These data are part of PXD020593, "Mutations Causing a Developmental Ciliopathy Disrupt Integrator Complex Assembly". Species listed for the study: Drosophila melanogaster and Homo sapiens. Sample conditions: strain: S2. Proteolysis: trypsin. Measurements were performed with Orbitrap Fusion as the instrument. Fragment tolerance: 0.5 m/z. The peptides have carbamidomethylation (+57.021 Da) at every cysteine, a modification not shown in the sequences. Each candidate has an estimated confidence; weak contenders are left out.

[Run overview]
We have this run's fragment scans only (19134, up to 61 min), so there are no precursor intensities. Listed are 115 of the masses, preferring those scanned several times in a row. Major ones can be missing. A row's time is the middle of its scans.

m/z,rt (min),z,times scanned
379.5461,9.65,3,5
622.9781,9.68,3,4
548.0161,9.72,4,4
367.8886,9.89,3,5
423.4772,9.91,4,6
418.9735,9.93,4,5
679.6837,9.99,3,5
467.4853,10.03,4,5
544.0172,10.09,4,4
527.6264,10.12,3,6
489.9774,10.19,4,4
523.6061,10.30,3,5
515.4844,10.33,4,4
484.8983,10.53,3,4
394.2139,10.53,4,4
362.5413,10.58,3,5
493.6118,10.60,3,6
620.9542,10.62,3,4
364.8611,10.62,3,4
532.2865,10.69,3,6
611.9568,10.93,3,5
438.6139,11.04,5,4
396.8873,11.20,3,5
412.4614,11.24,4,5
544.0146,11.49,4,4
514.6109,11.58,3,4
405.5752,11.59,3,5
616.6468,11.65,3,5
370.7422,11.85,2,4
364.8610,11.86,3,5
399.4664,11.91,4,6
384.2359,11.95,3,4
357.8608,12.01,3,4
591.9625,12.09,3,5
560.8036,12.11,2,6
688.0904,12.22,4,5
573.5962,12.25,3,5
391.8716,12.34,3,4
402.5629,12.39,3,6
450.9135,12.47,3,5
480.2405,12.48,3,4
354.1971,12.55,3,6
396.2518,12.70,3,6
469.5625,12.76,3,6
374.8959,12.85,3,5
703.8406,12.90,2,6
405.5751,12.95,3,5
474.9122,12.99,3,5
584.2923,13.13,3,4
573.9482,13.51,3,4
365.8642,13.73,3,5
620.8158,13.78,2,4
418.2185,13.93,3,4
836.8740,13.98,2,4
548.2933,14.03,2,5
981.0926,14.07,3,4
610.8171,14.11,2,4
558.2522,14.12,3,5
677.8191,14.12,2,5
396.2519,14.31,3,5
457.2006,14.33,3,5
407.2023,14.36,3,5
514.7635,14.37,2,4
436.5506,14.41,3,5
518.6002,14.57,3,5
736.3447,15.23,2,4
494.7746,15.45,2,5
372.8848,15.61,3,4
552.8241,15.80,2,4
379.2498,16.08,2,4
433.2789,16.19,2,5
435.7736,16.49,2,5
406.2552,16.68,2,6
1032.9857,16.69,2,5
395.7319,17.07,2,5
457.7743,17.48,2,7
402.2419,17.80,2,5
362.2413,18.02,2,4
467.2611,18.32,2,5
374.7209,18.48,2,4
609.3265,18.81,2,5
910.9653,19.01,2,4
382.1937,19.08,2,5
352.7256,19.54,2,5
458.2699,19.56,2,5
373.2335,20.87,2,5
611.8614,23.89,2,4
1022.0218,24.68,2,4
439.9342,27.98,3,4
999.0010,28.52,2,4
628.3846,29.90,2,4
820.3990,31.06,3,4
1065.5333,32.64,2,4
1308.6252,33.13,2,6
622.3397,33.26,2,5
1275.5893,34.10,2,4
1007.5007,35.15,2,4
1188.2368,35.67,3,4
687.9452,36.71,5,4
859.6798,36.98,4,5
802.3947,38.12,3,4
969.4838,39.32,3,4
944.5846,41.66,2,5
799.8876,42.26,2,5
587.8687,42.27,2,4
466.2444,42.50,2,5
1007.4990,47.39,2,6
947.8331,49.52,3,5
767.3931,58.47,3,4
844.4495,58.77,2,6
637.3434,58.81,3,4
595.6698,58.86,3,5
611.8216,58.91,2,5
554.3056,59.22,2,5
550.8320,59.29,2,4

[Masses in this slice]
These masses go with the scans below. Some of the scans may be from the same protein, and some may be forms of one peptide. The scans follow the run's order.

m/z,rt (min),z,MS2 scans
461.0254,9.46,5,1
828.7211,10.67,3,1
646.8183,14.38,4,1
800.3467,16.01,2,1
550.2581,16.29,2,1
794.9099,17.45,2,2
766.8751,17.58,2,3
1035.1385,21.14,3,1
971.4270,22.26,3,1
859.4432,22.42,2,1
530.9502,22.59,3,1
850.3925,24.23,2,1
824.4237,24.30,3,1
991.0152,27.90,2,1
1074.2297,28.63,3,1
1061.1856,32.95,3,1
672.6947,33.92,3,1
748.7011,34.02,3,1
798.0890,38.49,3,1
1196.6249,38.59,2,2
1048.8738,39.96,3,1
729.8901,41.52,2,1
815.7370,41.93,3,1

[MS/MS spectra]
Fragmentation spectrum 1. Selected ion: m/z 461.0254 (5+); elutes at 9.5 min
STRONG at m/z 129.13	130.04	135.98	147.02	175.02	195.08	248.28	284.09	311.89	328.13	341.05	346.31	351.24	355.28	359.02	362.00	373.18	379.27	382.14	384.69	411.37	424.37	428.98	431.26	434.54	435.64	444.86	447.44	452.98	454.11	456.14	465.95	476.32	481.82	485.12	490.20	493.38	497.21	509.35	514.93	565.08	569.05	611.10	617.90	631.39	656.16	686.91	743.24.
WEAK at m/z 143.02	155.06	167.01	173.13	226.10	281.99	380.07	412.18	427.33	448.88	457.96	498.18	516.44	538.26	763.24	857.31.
Ranked matches:
1. LGNQTHQNSSPSGHISSDVAHK (0.99)
From: G/T mismatch-specific thymine DNA glycosylase (Tdg, Q9V4D8)
Peaks accounted for: 147.02 = y1, 284.09 = y2, 454.11 = y4, 656.16 = y6, 743.24 = y7, 617.90 = y12++, 569.05 = y11++ or y5

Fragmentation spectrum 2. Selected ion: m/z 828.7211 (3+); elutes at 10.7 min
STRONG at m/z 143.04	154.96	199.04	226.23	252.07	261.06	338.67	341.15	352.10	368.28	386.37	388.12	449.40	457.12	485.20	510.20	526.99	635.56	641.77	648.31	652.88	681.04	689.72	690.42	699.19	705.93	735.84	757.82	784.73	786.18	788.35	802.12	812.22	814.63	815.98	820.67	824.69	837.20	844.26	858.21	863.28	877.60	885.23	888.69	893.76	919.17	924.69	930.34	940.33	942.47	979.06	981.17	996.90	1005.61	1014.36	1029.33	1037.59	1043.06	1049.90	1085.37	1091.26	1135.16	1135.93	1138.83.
Ranked matches:
1. AAATAAATTDAASGNSN[Deamidated]SSSKPSTSTR (0.65)
2. AAATAAATTDAASGN[Deamidated]SNSSSKPSTSTR (0.35)
The fragments leave the site open.
From: SD06302p (shn, Q8MQL7)
Peaks accounted for under the best match: 648.31 = y6, 863.28 = y8, 1037.59 = y10, 705.93 = y14++, 784.73 = y16++, 820.67 = y17++, 979.06 = y20++, 1014.36 = y21++, 1049.90 = y22++, 1085.37 = y23++, 1135.93 = y24++, 757.82 = y24+++, 143.04 = b2, 386.37 = b5, 457.12 = b6, 919.17 = b21++, 368.28 = b5-H2O, 510.20 = b7-H2O

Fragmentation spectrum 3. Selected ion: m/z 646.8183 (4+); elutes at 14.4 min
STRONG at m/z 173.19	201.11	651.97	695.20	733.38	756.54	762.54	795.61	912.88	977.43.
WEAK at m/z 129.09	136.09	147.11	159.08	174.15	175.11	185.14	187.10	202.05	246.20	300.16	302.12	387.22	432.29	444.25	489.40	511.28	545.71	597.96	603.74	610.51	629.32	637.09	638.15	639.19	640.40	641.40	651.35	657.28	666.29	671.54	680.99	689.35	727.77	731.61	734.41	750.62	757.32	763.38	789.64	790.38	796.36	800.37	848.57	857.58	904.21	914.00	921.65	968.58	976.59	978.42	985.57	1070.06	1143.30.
Ranked matches:
1. SLVSDIQQNHNEELNSHQHQVK (0.99)
From: GIGYF family protein Gyf (Gyf, Q7KQM6)
Peaks accounted for: 147.11 = y1, 246.20 = y2, 511.28 = y4, 432.29 = y7++, 977.43 = y8, 489.40 = y8++, 800.37 = y13++, 857.58 = y14++, 921.65 = y15++, 695.20 = y17+++, 733.38 = y18+++, 1143.30 = y19++, 762.54 = y19+++, 201.11 = b2, 300.16 = b3, 387.22 = b4, 129.09 = y1-H2O, 976.59 = y16-H2O++, 756.54 = y19-H2O+++, 173.19 = a2, 795.61 = y20+++ or b14-H2O++, 912.88 = y15-NH3++ or y15-H2O++, 978.42 = y8 M+1

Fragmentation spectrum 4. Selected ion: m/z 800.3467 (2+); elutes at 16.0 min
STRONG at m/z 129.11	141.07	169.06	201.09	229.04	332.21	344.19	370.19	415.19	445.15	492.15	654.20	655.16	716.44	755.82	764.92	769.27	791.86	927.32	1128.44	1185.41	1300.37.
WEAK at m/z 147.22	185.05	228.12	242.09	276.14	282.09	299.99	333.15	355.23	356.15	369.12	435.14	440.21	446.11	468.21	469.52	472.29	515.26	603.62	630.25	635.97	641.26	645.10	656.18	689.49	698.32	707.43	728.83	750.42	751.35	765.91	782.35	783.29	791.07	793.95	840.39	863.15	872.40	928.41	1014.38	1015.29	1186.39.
Ranked matches:
1. APMN[Deamidated]GNSSANYGPYR (0.98)
From: LD20423p (Dmel\CG9641, Q9VQJ6)
Peaks accounted for: 435.14 = y3, 492.15 = y4, 769.27 = y6, 840.39 = y7, 927.32 = y8, 1014.38 = y9, 1128.44 = y10, 1185.41 = y11, 1300.37 = y12, 716.44 = y13++, 764.92 = y14++, 169.06 = b2, 299.99 = b3, 415.19 = b4, 751.35 = y6-H2O, 282.09 = b3-H2O, 141.07 = a2, 1186.39 = y11 M+1

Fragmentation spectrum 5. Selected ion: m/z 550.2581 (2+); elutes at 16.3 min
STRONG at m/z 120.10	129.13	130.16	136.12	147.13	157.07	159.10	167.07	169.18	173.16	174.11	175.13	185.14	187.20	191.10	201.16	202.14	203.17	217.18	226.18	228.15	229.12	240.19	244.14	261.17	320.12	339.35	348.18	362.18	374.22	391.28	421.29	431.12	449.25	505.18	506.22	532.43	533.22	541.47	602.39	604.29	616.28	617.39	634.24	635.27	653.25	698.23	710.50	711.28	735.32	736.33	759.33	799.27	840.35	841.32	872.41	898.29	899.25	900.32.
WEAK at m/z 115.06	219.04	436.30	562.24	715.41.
Ranked matches:
1. SNYTEMLNK (0.99)
From: Gag protein (gag, O96739)
Peaks accounted for: 147.13 = y1, 261.17 = y2, 374.22 = y3, 505.18 = y4, 634.24 = y5, 735.32 = y6, 898.29 = y7, 202.14 = b2, 129.13 = y1-H2O, 244.14 = y2-NH3, 616.28 = y5-H2O, 348.18 = b3-NH3, 541.47 = prec-H2O++, 136.12 = imm(Y), 635.27 = y5 M+1, 736.33 = y6 M+1, 899.25 = y7 M+1

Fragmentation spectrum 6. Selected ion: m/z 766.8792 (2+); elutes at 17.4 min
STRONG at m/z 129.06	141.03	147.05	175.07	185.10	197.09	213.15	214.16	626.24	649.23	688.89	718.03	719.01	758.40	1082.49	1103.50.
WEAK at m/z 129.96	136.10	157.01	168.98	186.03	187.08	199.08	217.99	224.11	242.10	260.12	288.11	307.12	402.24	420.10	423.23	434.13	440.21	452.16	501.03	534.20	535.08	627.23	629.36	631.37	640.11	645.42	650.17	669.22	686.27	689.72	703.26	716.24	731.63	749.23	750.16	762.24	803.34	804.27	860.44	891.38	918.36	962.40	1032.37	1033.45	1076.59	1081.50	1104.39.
Ranked matches:
1. IVGCANDSSNLNLR (0.99)
From: G/T mismatch-specific thymine DNA glycosylase (Tdg, Q9V4D8)
Peaks accounted for: 175.07 = y1, 288.11 = y2, 629.36 = y5, 716.24 = y6, 803.34 = y7, 918.36 = y8, 1032.37 = y9, 1103.50 = y10, 213.15 = b2, 501.03 = b5, 157.01 = y1-H2O, 185.10 = a2, 242.10 = a3, 1033.45 = y9 M+1, 1104.39 = y10 M+1

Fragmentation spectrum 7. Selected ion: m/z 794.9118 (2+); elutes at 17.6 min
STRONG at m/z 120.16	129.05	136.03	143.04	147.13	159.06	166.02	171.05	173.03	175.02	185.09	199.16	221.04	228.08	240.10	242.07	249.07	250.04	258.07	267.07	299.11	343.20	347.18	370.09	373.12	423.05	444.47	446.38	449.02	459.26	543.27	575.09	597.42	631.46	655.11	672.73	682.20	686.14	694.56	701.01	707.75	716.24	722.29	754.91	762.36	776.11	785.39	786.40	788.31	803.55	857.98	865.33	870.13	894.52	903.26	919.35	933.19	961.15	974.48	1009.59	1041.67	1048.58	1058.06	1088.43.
Ranked matches:
1. ASTQLNATTELNPTK (0.98)
From: RE23651p (CG10265, Q8MZ12)
Peaks accounted for: 147.13 = y1, 459.26 = y4, 903.26 = y8, 974.48 = y9, 1088.43 = y10, 159.06 = b2, 129.05 = y1-H2O, 242.07 = b3-H2O

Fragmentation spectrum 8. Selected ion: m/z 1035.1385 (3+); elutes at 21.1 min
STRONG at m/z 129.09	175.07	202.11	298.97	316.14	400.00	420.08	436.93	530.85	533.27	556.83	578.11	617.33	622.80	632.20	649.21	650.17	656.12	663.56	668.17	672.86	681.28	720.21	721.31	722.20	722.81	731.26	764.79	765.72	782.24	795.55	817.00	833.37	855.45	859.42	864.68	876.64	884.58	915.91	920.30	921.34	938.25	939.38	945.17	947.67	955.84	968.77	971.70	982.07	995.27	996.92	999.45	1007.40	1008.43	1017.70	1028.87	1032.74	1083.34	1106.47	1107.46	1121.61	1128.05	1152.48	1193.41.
Ranked matches:
1. ESCRPTSENSNVSNSNFSVSSLAASASSAR (0.99)
From: G/T mismatch-specific thymine DNA glycosylase (Tdg, Q9V4D8)
Peaks accounted for: 175.07 = y1, 420.08 = y4, 578.11 = y6, 649.21 = y7, 720.21 = y8, 833.37 = y9, 920.30 = y10, 1007.40 = y11, 1106.47 = y12, 1193.41 = y13, 533.27 = b4, 731.26 = b6, 681.28 = b12++, 955.84 = b17++, 999.45 = b18++, 632.20 = y7-NH3 or b11++, 650.17 = y7 M+1, 721.31 = y8 M+1, 1008.43 = y11 M+1

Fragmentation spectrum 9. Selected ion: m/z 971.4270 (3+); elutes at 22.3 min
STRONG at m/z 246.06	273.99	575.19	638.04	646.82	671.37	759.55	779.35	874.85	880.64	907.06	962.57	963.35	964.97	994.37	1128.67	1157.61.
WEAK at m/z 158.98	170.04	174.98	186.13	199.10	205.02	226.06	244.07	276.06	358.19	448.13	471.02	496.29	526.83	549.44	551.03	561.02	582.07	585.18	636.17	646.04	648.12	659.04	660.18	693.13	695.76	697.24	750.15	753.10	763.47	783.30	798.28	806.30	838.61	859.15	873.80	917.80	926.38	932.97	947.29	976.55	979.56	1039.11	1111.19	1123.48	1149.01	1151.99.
Ranked matches:
1. SWPGNGGPSDGSHWPTPNSSMQVTSGER (0.99)
From: LD20423p (Dmel\CG9641, Q9VQJ6)
Peaks accounted for: 174.98 = y1, 448.13 = y4, 648.12 = y6, 994.37 = y9, 646.82 = y12++, 697.24 = y13++, 979.56 = y18++, 1157.61 = y22++, 880.64 = y26+++, 273.99 = b2, 859.15 = b17++, 582.07 = b6-NH3, 246.06 = a2, 753.10 = b8 or y21+++, 964.97 = prec-H2O+++, 158.98 = imm(W)

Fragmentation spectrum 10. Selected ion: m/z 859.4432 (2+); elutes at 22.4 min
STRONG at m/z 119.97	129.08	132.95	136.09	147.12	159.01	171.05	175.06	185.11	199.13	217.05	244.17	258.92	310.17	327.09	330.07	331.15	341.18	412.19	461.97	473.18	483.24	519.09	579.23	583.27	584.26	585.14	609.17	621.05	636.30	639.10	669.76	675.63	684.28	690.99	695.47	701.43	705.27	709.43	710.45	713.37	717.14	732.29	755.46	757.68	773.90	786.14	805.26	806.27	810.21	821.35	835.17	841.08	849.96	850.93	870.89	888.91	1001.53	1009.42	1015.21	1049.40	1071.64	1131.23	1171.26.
Ranked matches:
1. SEIVCQNTENLVAIK (0.90)
From: DNA-directed RNA polymerase I subunit RPA1 (RpI1, P91875)
Peaks accounted for: 147.12 = y1, 1001.53 = y9, 217.05 = b2, 330.07 = b3, 717.14 = b6, 129.08 = y1-H2O

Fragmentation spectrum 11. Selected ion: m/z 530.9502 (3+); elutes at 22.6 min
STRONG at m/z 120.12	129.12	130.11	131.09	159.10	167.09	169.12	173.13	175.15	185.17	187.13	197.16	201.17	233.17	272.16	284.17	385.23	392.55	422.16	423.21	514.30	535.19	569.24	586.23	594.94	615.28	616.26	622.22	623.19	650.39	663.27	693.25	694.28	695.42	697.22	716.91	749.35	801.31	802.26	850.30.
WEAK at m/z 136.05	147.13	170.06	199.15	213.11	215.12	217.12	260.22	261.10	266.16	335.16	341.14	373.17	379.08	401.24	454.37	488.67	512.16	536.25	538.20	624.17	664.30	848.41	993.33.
Ranked matches:
1. SADEPDKVTFQLLK (0.99)
From: LD20423p (Dmel\CG9641, Q9VQJ6)
Peaks accounted for: 147.13 = y1, 260.22 = y2, 373.17 = y3, 187.13 = y3++, 749.35 = y6, 848.41 = y7, 488.67 = y8++, 594.94 = y10++, 716.91 = y12++, 159.10 = b2, 615.28 = b6, 422.16 = b8++, 129.12 = y1-H2O, 385.23 = b4-H2O, 131.09 = a2, 120.12 = imm(F), 616.26 = b6 M+1

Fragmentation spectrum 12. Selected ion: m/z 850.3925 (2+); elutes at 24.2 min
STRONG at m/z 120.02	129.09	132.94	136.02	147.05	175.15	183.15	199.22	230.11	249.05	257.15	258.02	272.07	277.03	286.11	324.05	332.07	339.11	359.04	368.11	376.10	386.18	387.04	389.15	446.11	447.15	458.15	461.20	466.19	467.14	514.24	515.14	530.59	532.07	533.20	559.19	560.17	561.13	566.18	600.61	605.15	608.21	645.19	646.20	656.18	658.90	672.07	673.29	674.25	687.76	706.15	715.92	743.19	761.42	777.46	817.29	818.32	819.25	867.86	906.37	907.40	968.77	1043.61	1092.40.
Ranked matches:
1. GNCYIWSLTSQDQK (0.99)
From: Protein LST8 homolog (Lst8, Q9W328)
Peaks accounted for: 147.05 = y1, 605.15 = y5, 706.15 = y6, 906.37 = y8, 1092.40 = y9, 332.07 = b3, 608.21 = b5, 129.09 = y1-H2O, 257.15 = y2-H2O, 136.02 = imm(Y), 907.40 = y8 M+1

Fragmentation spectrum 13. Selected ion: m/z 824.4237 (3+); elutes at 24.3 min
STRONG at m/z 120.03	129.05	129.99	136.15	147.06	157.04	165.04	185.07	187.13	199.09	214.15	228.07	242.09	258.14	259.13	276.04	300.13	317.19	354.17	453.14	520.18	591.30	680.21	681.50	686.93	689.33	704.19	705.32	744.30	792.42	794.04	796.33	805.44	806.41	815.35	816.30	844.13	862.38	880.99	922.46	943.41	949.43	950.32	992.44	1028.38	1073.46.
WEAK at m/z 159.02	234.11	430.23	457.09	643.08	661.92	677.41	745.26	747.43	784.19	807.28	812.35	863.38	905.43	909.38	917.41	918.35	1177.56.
Ranked matches:
1. ALLGNVHSLSVQN[Deamidated]GMSGTLASAQSK (0.85)
From: GIGYF family protein Gyf (Gyf, Q7KQM6)
Peaks accounted for: 147.06 = y1, 234.11 = y2, 520.18 = y5, 591.30 = y6, 704.19 = y7, 862.38 = y9, 949.43 = y10, 185.07 = b2, 792.42 = b8, 905.43 = b9, 453.14 = b9++, 992.44 = b10, 129.05 = y1-H2O, 1073.46 = b11-H2O, 796.33 = b16-H2O++, 157.04 = a2, 805.44 = y8 or b16++, 863.38 = y9 M+1, 950.32 = y10 M+1

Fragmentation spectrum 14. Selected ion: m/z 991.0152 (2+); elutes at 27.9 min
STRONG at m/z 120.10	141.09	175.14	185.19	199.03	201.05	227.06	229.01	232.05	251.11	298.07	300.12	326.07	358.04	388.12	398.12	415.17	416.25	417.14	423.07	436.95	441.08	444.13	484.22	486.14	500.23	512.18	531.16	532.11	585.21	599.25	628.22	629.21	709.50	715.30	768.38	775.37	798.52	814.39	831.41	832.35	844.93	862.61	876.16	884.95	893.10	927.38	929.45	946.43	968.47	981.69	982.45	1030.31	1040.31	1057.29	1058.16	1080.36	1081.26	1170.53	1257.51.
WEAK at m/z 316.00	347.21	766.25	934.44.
Ranked matches:
1. IVPEVDASIQDVAISPDGR (0.99)
From: Protein LST8 homolog (Lst8, Q9W328)
Peaks accounted for: 175.14 = y1, 232.05 = y2, 347.21 = y3, 444.13 = y4, 531.16 = y5, 715.30 = y7, 814.39 = y8, 929.45 = y9, 1057.29 = y10, 1170.53 = y11, 1257.51 = y12, 884.95 = y17++, 934.44 = y18++, 185.19 = a2, 532.11 = y5 M+1, 1058.16 = y10 M+1

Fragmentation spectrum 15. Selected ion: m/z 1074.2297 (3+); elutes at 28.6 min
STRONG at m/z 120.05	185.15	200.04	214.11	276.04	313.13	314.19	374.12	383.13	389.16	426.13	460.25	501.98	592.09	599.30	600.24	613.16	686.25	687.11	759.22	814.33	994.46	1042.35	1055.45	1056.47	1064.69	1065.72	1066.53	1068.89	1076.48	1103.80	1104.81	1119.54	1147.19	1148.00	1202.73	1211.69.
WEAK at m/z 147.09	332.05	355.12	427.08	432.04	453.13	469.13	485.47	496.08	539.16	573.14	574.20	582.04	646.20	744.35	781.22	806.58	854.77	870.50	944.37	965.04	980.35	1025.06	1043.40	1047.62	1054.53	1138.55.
Ranked matches:
1. IAQLFQVQSGNVVNHTALEELDQSPQNLK (0.99)
From: GIGYF family protein Gyf (Gyf, Q7KQM6)
Peaks accounted for: 147.09 = y1, 374.12 = y3, 599.30 = y5, 686.25 = y6, 814.33 = y7, 1042.35 = y9, 613.16 = y16+++, 646.20 = y17+++, 1103.80 = y20++, 1147.19 = y21++, 185.15 = b2, 313.13 = b3, 426.13 = b4, 573.14 = b5, 1054.53 = b10-H2O, 1055.45 = b10-NH3, 120.05 = imm(F), 600.24 = y5 M+1, 1043.40 = y9 M+1

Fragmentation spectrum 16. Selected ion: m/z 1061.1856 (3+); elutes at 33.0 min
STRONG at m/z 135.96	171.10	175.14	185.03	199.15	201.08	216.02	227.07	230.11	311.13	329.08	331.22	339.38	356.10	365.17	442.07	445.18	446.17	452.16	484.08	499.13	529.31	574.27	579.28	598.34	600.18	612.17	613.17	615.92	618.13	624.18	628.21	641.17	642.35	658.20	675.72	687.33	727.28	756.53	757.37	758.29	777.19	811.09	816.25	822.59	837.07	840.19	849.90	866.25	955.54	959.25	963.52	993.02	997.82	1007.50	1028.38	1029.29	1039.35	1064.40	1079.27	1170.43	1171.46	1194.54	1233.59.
Ranked matches:
1. ISQLWTVNNAAGVDADENLPEWAIENPSK (0.90)
From: GIGYF family protein Gyf (Gyf, Q7KQM6)
Peaks accounted for: 331.22 = y3, 445.18 = y4, 574.27 = y5, 687.33 = y6, 758.29 = y7, 1170.43 = y10, 642.35 = y11++, 201.08 = b2, 329.08 = b3, 442.07 = b4, 628.21 = b5, 216.02 = y2-H2O, 311.13 = b3-H2O, 1028.38 = y19++ or a9, 1171.46 = y10 M+1

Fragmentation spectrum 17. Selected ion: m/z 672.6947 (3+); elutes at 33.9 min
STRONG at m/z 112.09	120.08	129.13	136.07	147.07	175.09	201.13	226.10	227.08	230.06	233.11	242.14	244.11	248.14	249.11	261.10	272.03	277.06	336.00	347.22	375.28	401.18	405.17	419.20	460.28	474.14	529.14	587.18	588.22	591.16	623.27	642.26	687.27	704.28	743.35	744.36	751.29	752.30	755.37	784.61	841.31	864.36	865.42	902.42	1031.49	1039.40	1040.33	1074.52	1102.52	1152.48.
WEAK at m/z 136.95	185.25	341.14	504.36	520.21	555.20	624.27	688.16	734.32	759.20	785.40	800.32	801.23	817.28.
Ranked matches:
1. DGYLFDKEAILQYIVTK (0.99)
From: Nitric oxide synthase-interacting protein homolog (CG6179, Q9VWV8)
Peaks accounted for: 147.07 = y1, 248.14 = y2, 347.22 = y3, 460.28 = y4, 623.27 = y5, 751.29 = y6, 864.36 = y7, 784.61 = y13++, 841.31 = y14++, 336.00 = b3, 1039.40 = b9, 520.21 = b9++, 1152.48 = b10, 129.13 = y1-H2O, 230.06 = y2-H2O, 734.32 = y6-NH3, 120.08 = imm(F), 136.07 = imm(Y), 624.27 = y5 M+1, 752.30 = y6 M+1, 1040.33 = b9 M+1

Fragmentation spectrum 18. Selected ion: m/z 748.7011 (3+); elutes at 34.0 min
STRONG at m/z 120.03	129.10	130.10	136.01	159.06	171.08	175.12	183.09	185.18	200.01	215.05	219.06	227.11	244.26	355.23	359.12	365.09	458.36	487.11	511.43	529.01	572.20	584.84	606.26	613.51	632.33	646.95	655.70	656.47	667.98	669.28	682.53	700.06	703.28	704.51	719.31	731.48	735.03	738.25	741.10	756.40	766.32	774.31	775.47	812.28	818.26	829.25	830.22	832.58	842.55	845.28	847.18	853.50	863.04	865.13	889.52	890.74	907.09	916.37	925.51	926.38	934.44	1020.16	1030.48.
Ranked matches:
1. EQDCSNIPLATVAAAAAAVESR (0.90)
From: G/T mismatch-specific thymine DNA glycosylase (Tdg, Q9V4D8)
Peaks accounted for: 175.12 = y1, 632.33 = y6, 703.28 = y7, 774.31 = y8, 845.28 = y9, 916.37 = y10, 847.18 = b7, 842.55 = b17++

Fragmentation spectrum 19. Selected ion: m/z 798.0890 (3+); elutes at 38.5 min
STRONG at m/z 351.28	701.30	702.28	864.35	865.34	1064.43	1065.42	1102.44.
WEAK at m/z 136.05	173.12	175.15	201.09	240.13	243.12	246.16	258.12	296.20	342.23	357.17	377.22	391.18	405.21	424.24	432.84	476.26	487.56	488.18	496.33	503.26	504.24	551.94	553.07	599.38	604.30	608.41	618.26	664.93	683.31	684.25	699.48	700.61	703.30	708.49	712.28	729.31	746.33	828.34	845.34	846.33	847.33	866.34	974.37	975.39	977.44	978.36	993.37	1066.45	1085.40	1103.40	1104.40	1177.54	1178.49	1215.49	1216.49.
Ranked matches:
1. LSGFVNQVEQLLSLYPTQEAR (0.99)
From: Gag protein (gag, O96739)
Peaks accounted for: 175.15 = y1, 246.16 = y2, 503.26 = y4, 604.30 = y5, 701.30 = y6, 351.28 = y6++, 864.35 = y7, 432.84 = y7++, 977.44 = y8, 1064.43 = y9, 1177.54 = y10, 201.09 = b2, 258.12 = b3, 405.21 = b4, 504.24 = b5, 618.26 = b6, 746.33 = b7, 845.34 = b8, 974.37 = b9, 1102.44 = b10, 551.94 = b10++, 1215.49 = b11, 608.41 = b11++, 664.93 = b12++, 708.49 = b13++, 357.17 = y3-H2O, 683.31 = y6-H2O, 684.25 = y6-NH3, 240.13 = b3-H2O, 729.31 = b7-NH3, 828.34 = b8-NH3, 173.12 = a2, 476.26 = a5, 136.05 = imm(Y), 702.28 = y6 M+1, 865.34 = y7 M+1, 975.39 = b9 M+1, 978.36 = y8 M+1, 1065.42 = y9 M+1, 1103.40 = b10 M+1, 1178.49 = y10 M+1, 1216.49 = b11 M+1

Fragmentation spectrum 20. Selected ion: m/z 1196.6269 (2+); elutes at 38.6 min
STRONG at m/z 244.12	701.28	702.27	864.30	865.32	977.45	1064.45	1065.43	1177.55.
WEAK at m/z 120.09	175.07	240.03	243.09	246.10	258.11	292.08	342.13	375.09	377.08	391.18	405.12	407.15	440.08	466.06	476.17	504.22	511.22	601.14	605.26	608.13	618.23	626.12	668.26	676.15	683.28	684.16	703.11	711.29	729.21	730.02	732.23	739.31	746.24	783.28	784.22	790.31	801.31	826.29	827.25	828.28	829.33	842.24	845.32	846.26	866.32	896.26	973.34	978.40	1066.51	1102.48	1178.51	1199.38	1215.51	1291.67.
Same neutral mass as scan 19, in a different charge state and at about the same time. The peaks in common include scan 19's b11, y1, y2, y6, y7, y8, y9 and y10.
Ranked matches:
1. LSGFVNQVEQLLSLYPTQEAR (0.99)
From: Gag protein (gag, O96739)
Peaks accounted for: 175.07 = y1, 246.10 = y2, 375.09 = y3, 701.28 = y6, 864.30 = y7, 977.45 = y8, 1064.45 = y9, 1177.55 = y10, 258.11 = b3, 405.12 = b4, 504.22 = b5, 618.23 = b6, 746.24 = b7, 845.32 = b8, 1102.48 = b10, 1215.51 = b11, 683.28 = y6-H2O, 684.16 = y6-NH3, 240.03 = b3-H2O, 601.14 = b6-NH3, 729.21 = b7-NH3, 828.28 = b8-NH3, 377.08 = a4, 476.17 = a5, 120.09 = imm(F), 702.27 = y6 M+1, 730.02 = b7-NH3 M+1, 829.33 = b8-NH3 M+1, 865.32 = y7 M+1, 978.40 = y8 M+1, 1065.43 = y9 M+1, 1178.51 = y10 M+1

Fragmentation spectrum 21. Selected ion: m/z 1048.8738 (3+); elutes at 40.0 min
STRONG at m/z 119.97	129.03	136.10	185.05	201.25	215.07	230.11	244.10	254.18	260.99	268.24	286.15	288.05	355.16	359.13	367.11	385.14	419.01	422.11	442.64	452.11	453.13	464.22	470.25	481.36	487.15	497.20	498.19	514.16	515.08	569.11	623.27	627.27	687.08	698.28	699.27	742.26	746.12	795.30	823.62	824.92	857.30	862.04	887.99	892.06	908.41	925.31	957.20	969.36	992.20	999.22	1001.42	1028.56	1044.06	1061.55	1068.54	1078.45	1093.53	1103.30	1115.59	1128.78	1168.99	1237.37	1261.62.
Ranked matches:
1. IATVLFYMSDVEQGGATVFTSLHTALFPK picked at isotope +1 (0.85)
From: procollagen-proline 4-dioxygenase (PH4alphaEFB, Q9VA69)
Peaks accounted for: 244.10 = y2, 1261.62 = y11, 887.99 = y17++, 1103.30 = y21++, 1168.99 = y22++, 185.05 = b2, 286.15 = b3, 385.14 = b4, 498.19 = b5, 129.03 = y1-H2O, 367.11 = b4-H2O, 627.27 = b6-H2O, 470.25 = a5 or b8++, 795.30 = y15++ or y7-H2O, 119.97 = imm(F), 136.10 = imm(Y)

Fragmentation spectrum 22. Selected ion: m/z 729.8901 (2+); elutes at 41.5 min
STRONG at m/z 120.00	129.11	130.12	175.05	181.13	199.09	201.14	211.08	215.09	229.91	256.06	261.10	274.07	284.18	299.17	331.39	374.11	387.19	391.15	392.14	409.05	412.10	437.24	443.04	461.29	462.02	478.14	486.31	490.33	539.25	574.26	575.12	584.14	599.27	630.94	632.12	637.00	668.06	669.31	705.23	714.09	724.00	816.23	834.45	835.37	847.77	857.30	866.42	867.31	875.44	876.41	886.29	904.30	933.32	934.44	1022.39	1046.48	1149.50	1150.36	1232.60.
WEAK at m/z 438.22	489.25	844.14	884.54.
Ranked matches:
1. [Gln->pyro-Glu]-QPNNFFELVLVR (0.99)
From: Fanconi anemia group D2 protein homolog (Fancd2, Q8MYL1)
Peaks accounted for: 175.05 = y1, 274.07 = y2, 387.19 = y3, 486.31 = y4, 599.27 = y5, 875.44 = y7, 1022.39 = y8, 437.24 = b4, 584.14 = b5, 256.06 = y2-H2O, 1232.60 = y10-H2O, 181.13 = a2, 120.00 = imm(F), 876.41 = y7 M+1

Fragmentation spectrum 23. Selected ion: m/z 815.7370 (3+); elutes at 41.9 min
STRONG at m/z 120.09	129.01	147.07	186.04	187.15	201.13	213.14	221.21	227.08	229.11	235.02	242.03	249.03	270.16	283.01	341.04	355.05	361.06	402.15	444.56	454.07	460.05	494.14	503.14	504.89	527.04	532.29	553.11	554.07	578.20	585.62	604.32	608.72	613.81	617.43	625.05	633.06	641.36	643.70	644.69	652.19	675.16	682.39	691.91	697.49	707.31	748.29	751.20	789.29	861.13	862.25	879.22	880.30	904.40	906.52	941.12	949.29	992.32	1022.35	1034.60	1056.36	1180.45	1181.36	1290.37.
Ranked matches:
1. SSINFGGIQFLTGMIQVVCMDK (0.99)
From: LD20423p (Dmel\CG9641, Q9VQJ6)
Peaks accounted for: 147.07 = y1, 553.11 = y4, 652.19 = y5, 751.20 = y6, 879.22 = y7, 992.32 = y8, 1180.45 = y10, 641.36 = y11++, 949.29 = y17++, 1022.35 = y18++, 402.15 = b4, 904.40 = b9, 129.01 = y1-H2O, 578.20 = a6, 748.29 = a8, 120.09 = imm(F), 1181.36 = y10 M+1

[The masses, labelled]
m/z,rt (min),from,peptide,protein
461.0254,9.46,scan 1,LGNQTHQNSSPSGHISSDVAHK,Tdg
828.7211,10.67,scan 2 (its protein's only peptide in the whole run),AAATAAATTDAASGNSN[Deamidated]SSSKPSTSTR (site uncertain),shn (rests on one peptide)
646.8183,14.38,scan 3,SLVSDIQQNHNEELNSHQHQVK,Gyf
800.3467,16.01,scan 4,APMN[Deamidated]GNSSANYGPYR,LD20423p (Q9VQJ6)
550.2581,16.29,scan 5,SNYTEMLNK,gag
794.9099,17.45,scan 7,ASTQLNATTELNPTK,RE23651p (Q8MZ12)
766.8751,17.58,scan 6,IVGCANDSSNLNLR,Tdg
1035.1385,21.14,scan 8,ESCRPTSENSNVSNSNFSVSSLAASASSAR,Tdg
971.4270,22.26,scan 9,SWPGNGGPSDGSHWPTPNSSMQVTSGER,LD20423p (Q9VQJ6)
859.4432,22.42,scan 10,SEIVCQNTENLVAIK,RpI1
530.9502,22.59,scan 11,SADEPDKVTFQLLK,LD20423p (Q9VQJ6)
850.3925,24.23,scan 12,GNCYIWSLTSQDQK,Lst8
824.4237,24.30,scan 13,ALLGNVHSLSVQN[Deamidated]GMSGTLASAQSK,Gyf
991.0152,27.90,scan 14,IVPEVDASIQDVAISPDGR,Lst8
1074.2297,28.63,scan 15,IAQLFQVQSGNVVNHTALEELDQSPQNLK,Gyf
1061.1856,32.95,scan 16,ISQLWTVNNAAGVDADENLPEWAIENPSK,Gyf
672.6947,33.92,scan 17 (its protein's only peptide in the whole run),DGYLFDKEAILQYIVTK,CG6179 (rests on one peptide)
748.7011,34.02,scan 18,EQDCSNIPLATVAAAAAAVESR,Tdg
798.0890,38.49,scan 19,LSGFVNQVEQLLSLYPTQEAR,gag
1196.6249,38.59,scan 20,LSGFVNQVEQLLSLYPTQEAR,gag
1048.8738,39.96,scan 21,IATVLFYMSDVEQGGATVFTSLHTALFPK picked at isotope +1,PH4alphaEFB
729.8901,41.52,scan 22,[Gln->pyro-Glu]-QPNNFFELVLVR,Fancd2
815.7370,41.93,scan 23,SSINFGGIQFLTGMIQVVCMDK,LD20423p (Q9VQJ6)

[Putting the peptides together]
- Scans 1, 6, 8 and 18: 4 peptides of G/T mismatch-specific thymine DNA glycosylase (Tdg, Q9V4D8). These scans cover residues 273-286, 1419-1440, 1457-1478 and 1516-1545 of its 1738 residues.
- Scans 3, 13, 15 and 16: 4 peptides of GIGYF family protein Gyf (Gyf, Q7KQM6). These scans cover residues 328-356, 984-1012, 1022-1043 and 1125-1149 of its 1574 residues.
- Scans 4, 9, 11 and 23: 4 peptides of LD20423p (Dmel\CG9641, Q9VQJ6). These scans cover residues 16-30, 110-137, 281-302 and 344-357 of its 535 residues.
- Scans 5, 19 and 20: 2 peptides of Gag protein (gag, O96739). These scans cover residues 38-58 and 148-156 of its 347 residues.
- Scans 12 and 14: 2 peptides of Protein LST8 homolog (Lst8, Q9W328). These scans cover residues 160-178 and 187-200 of its 313 residues.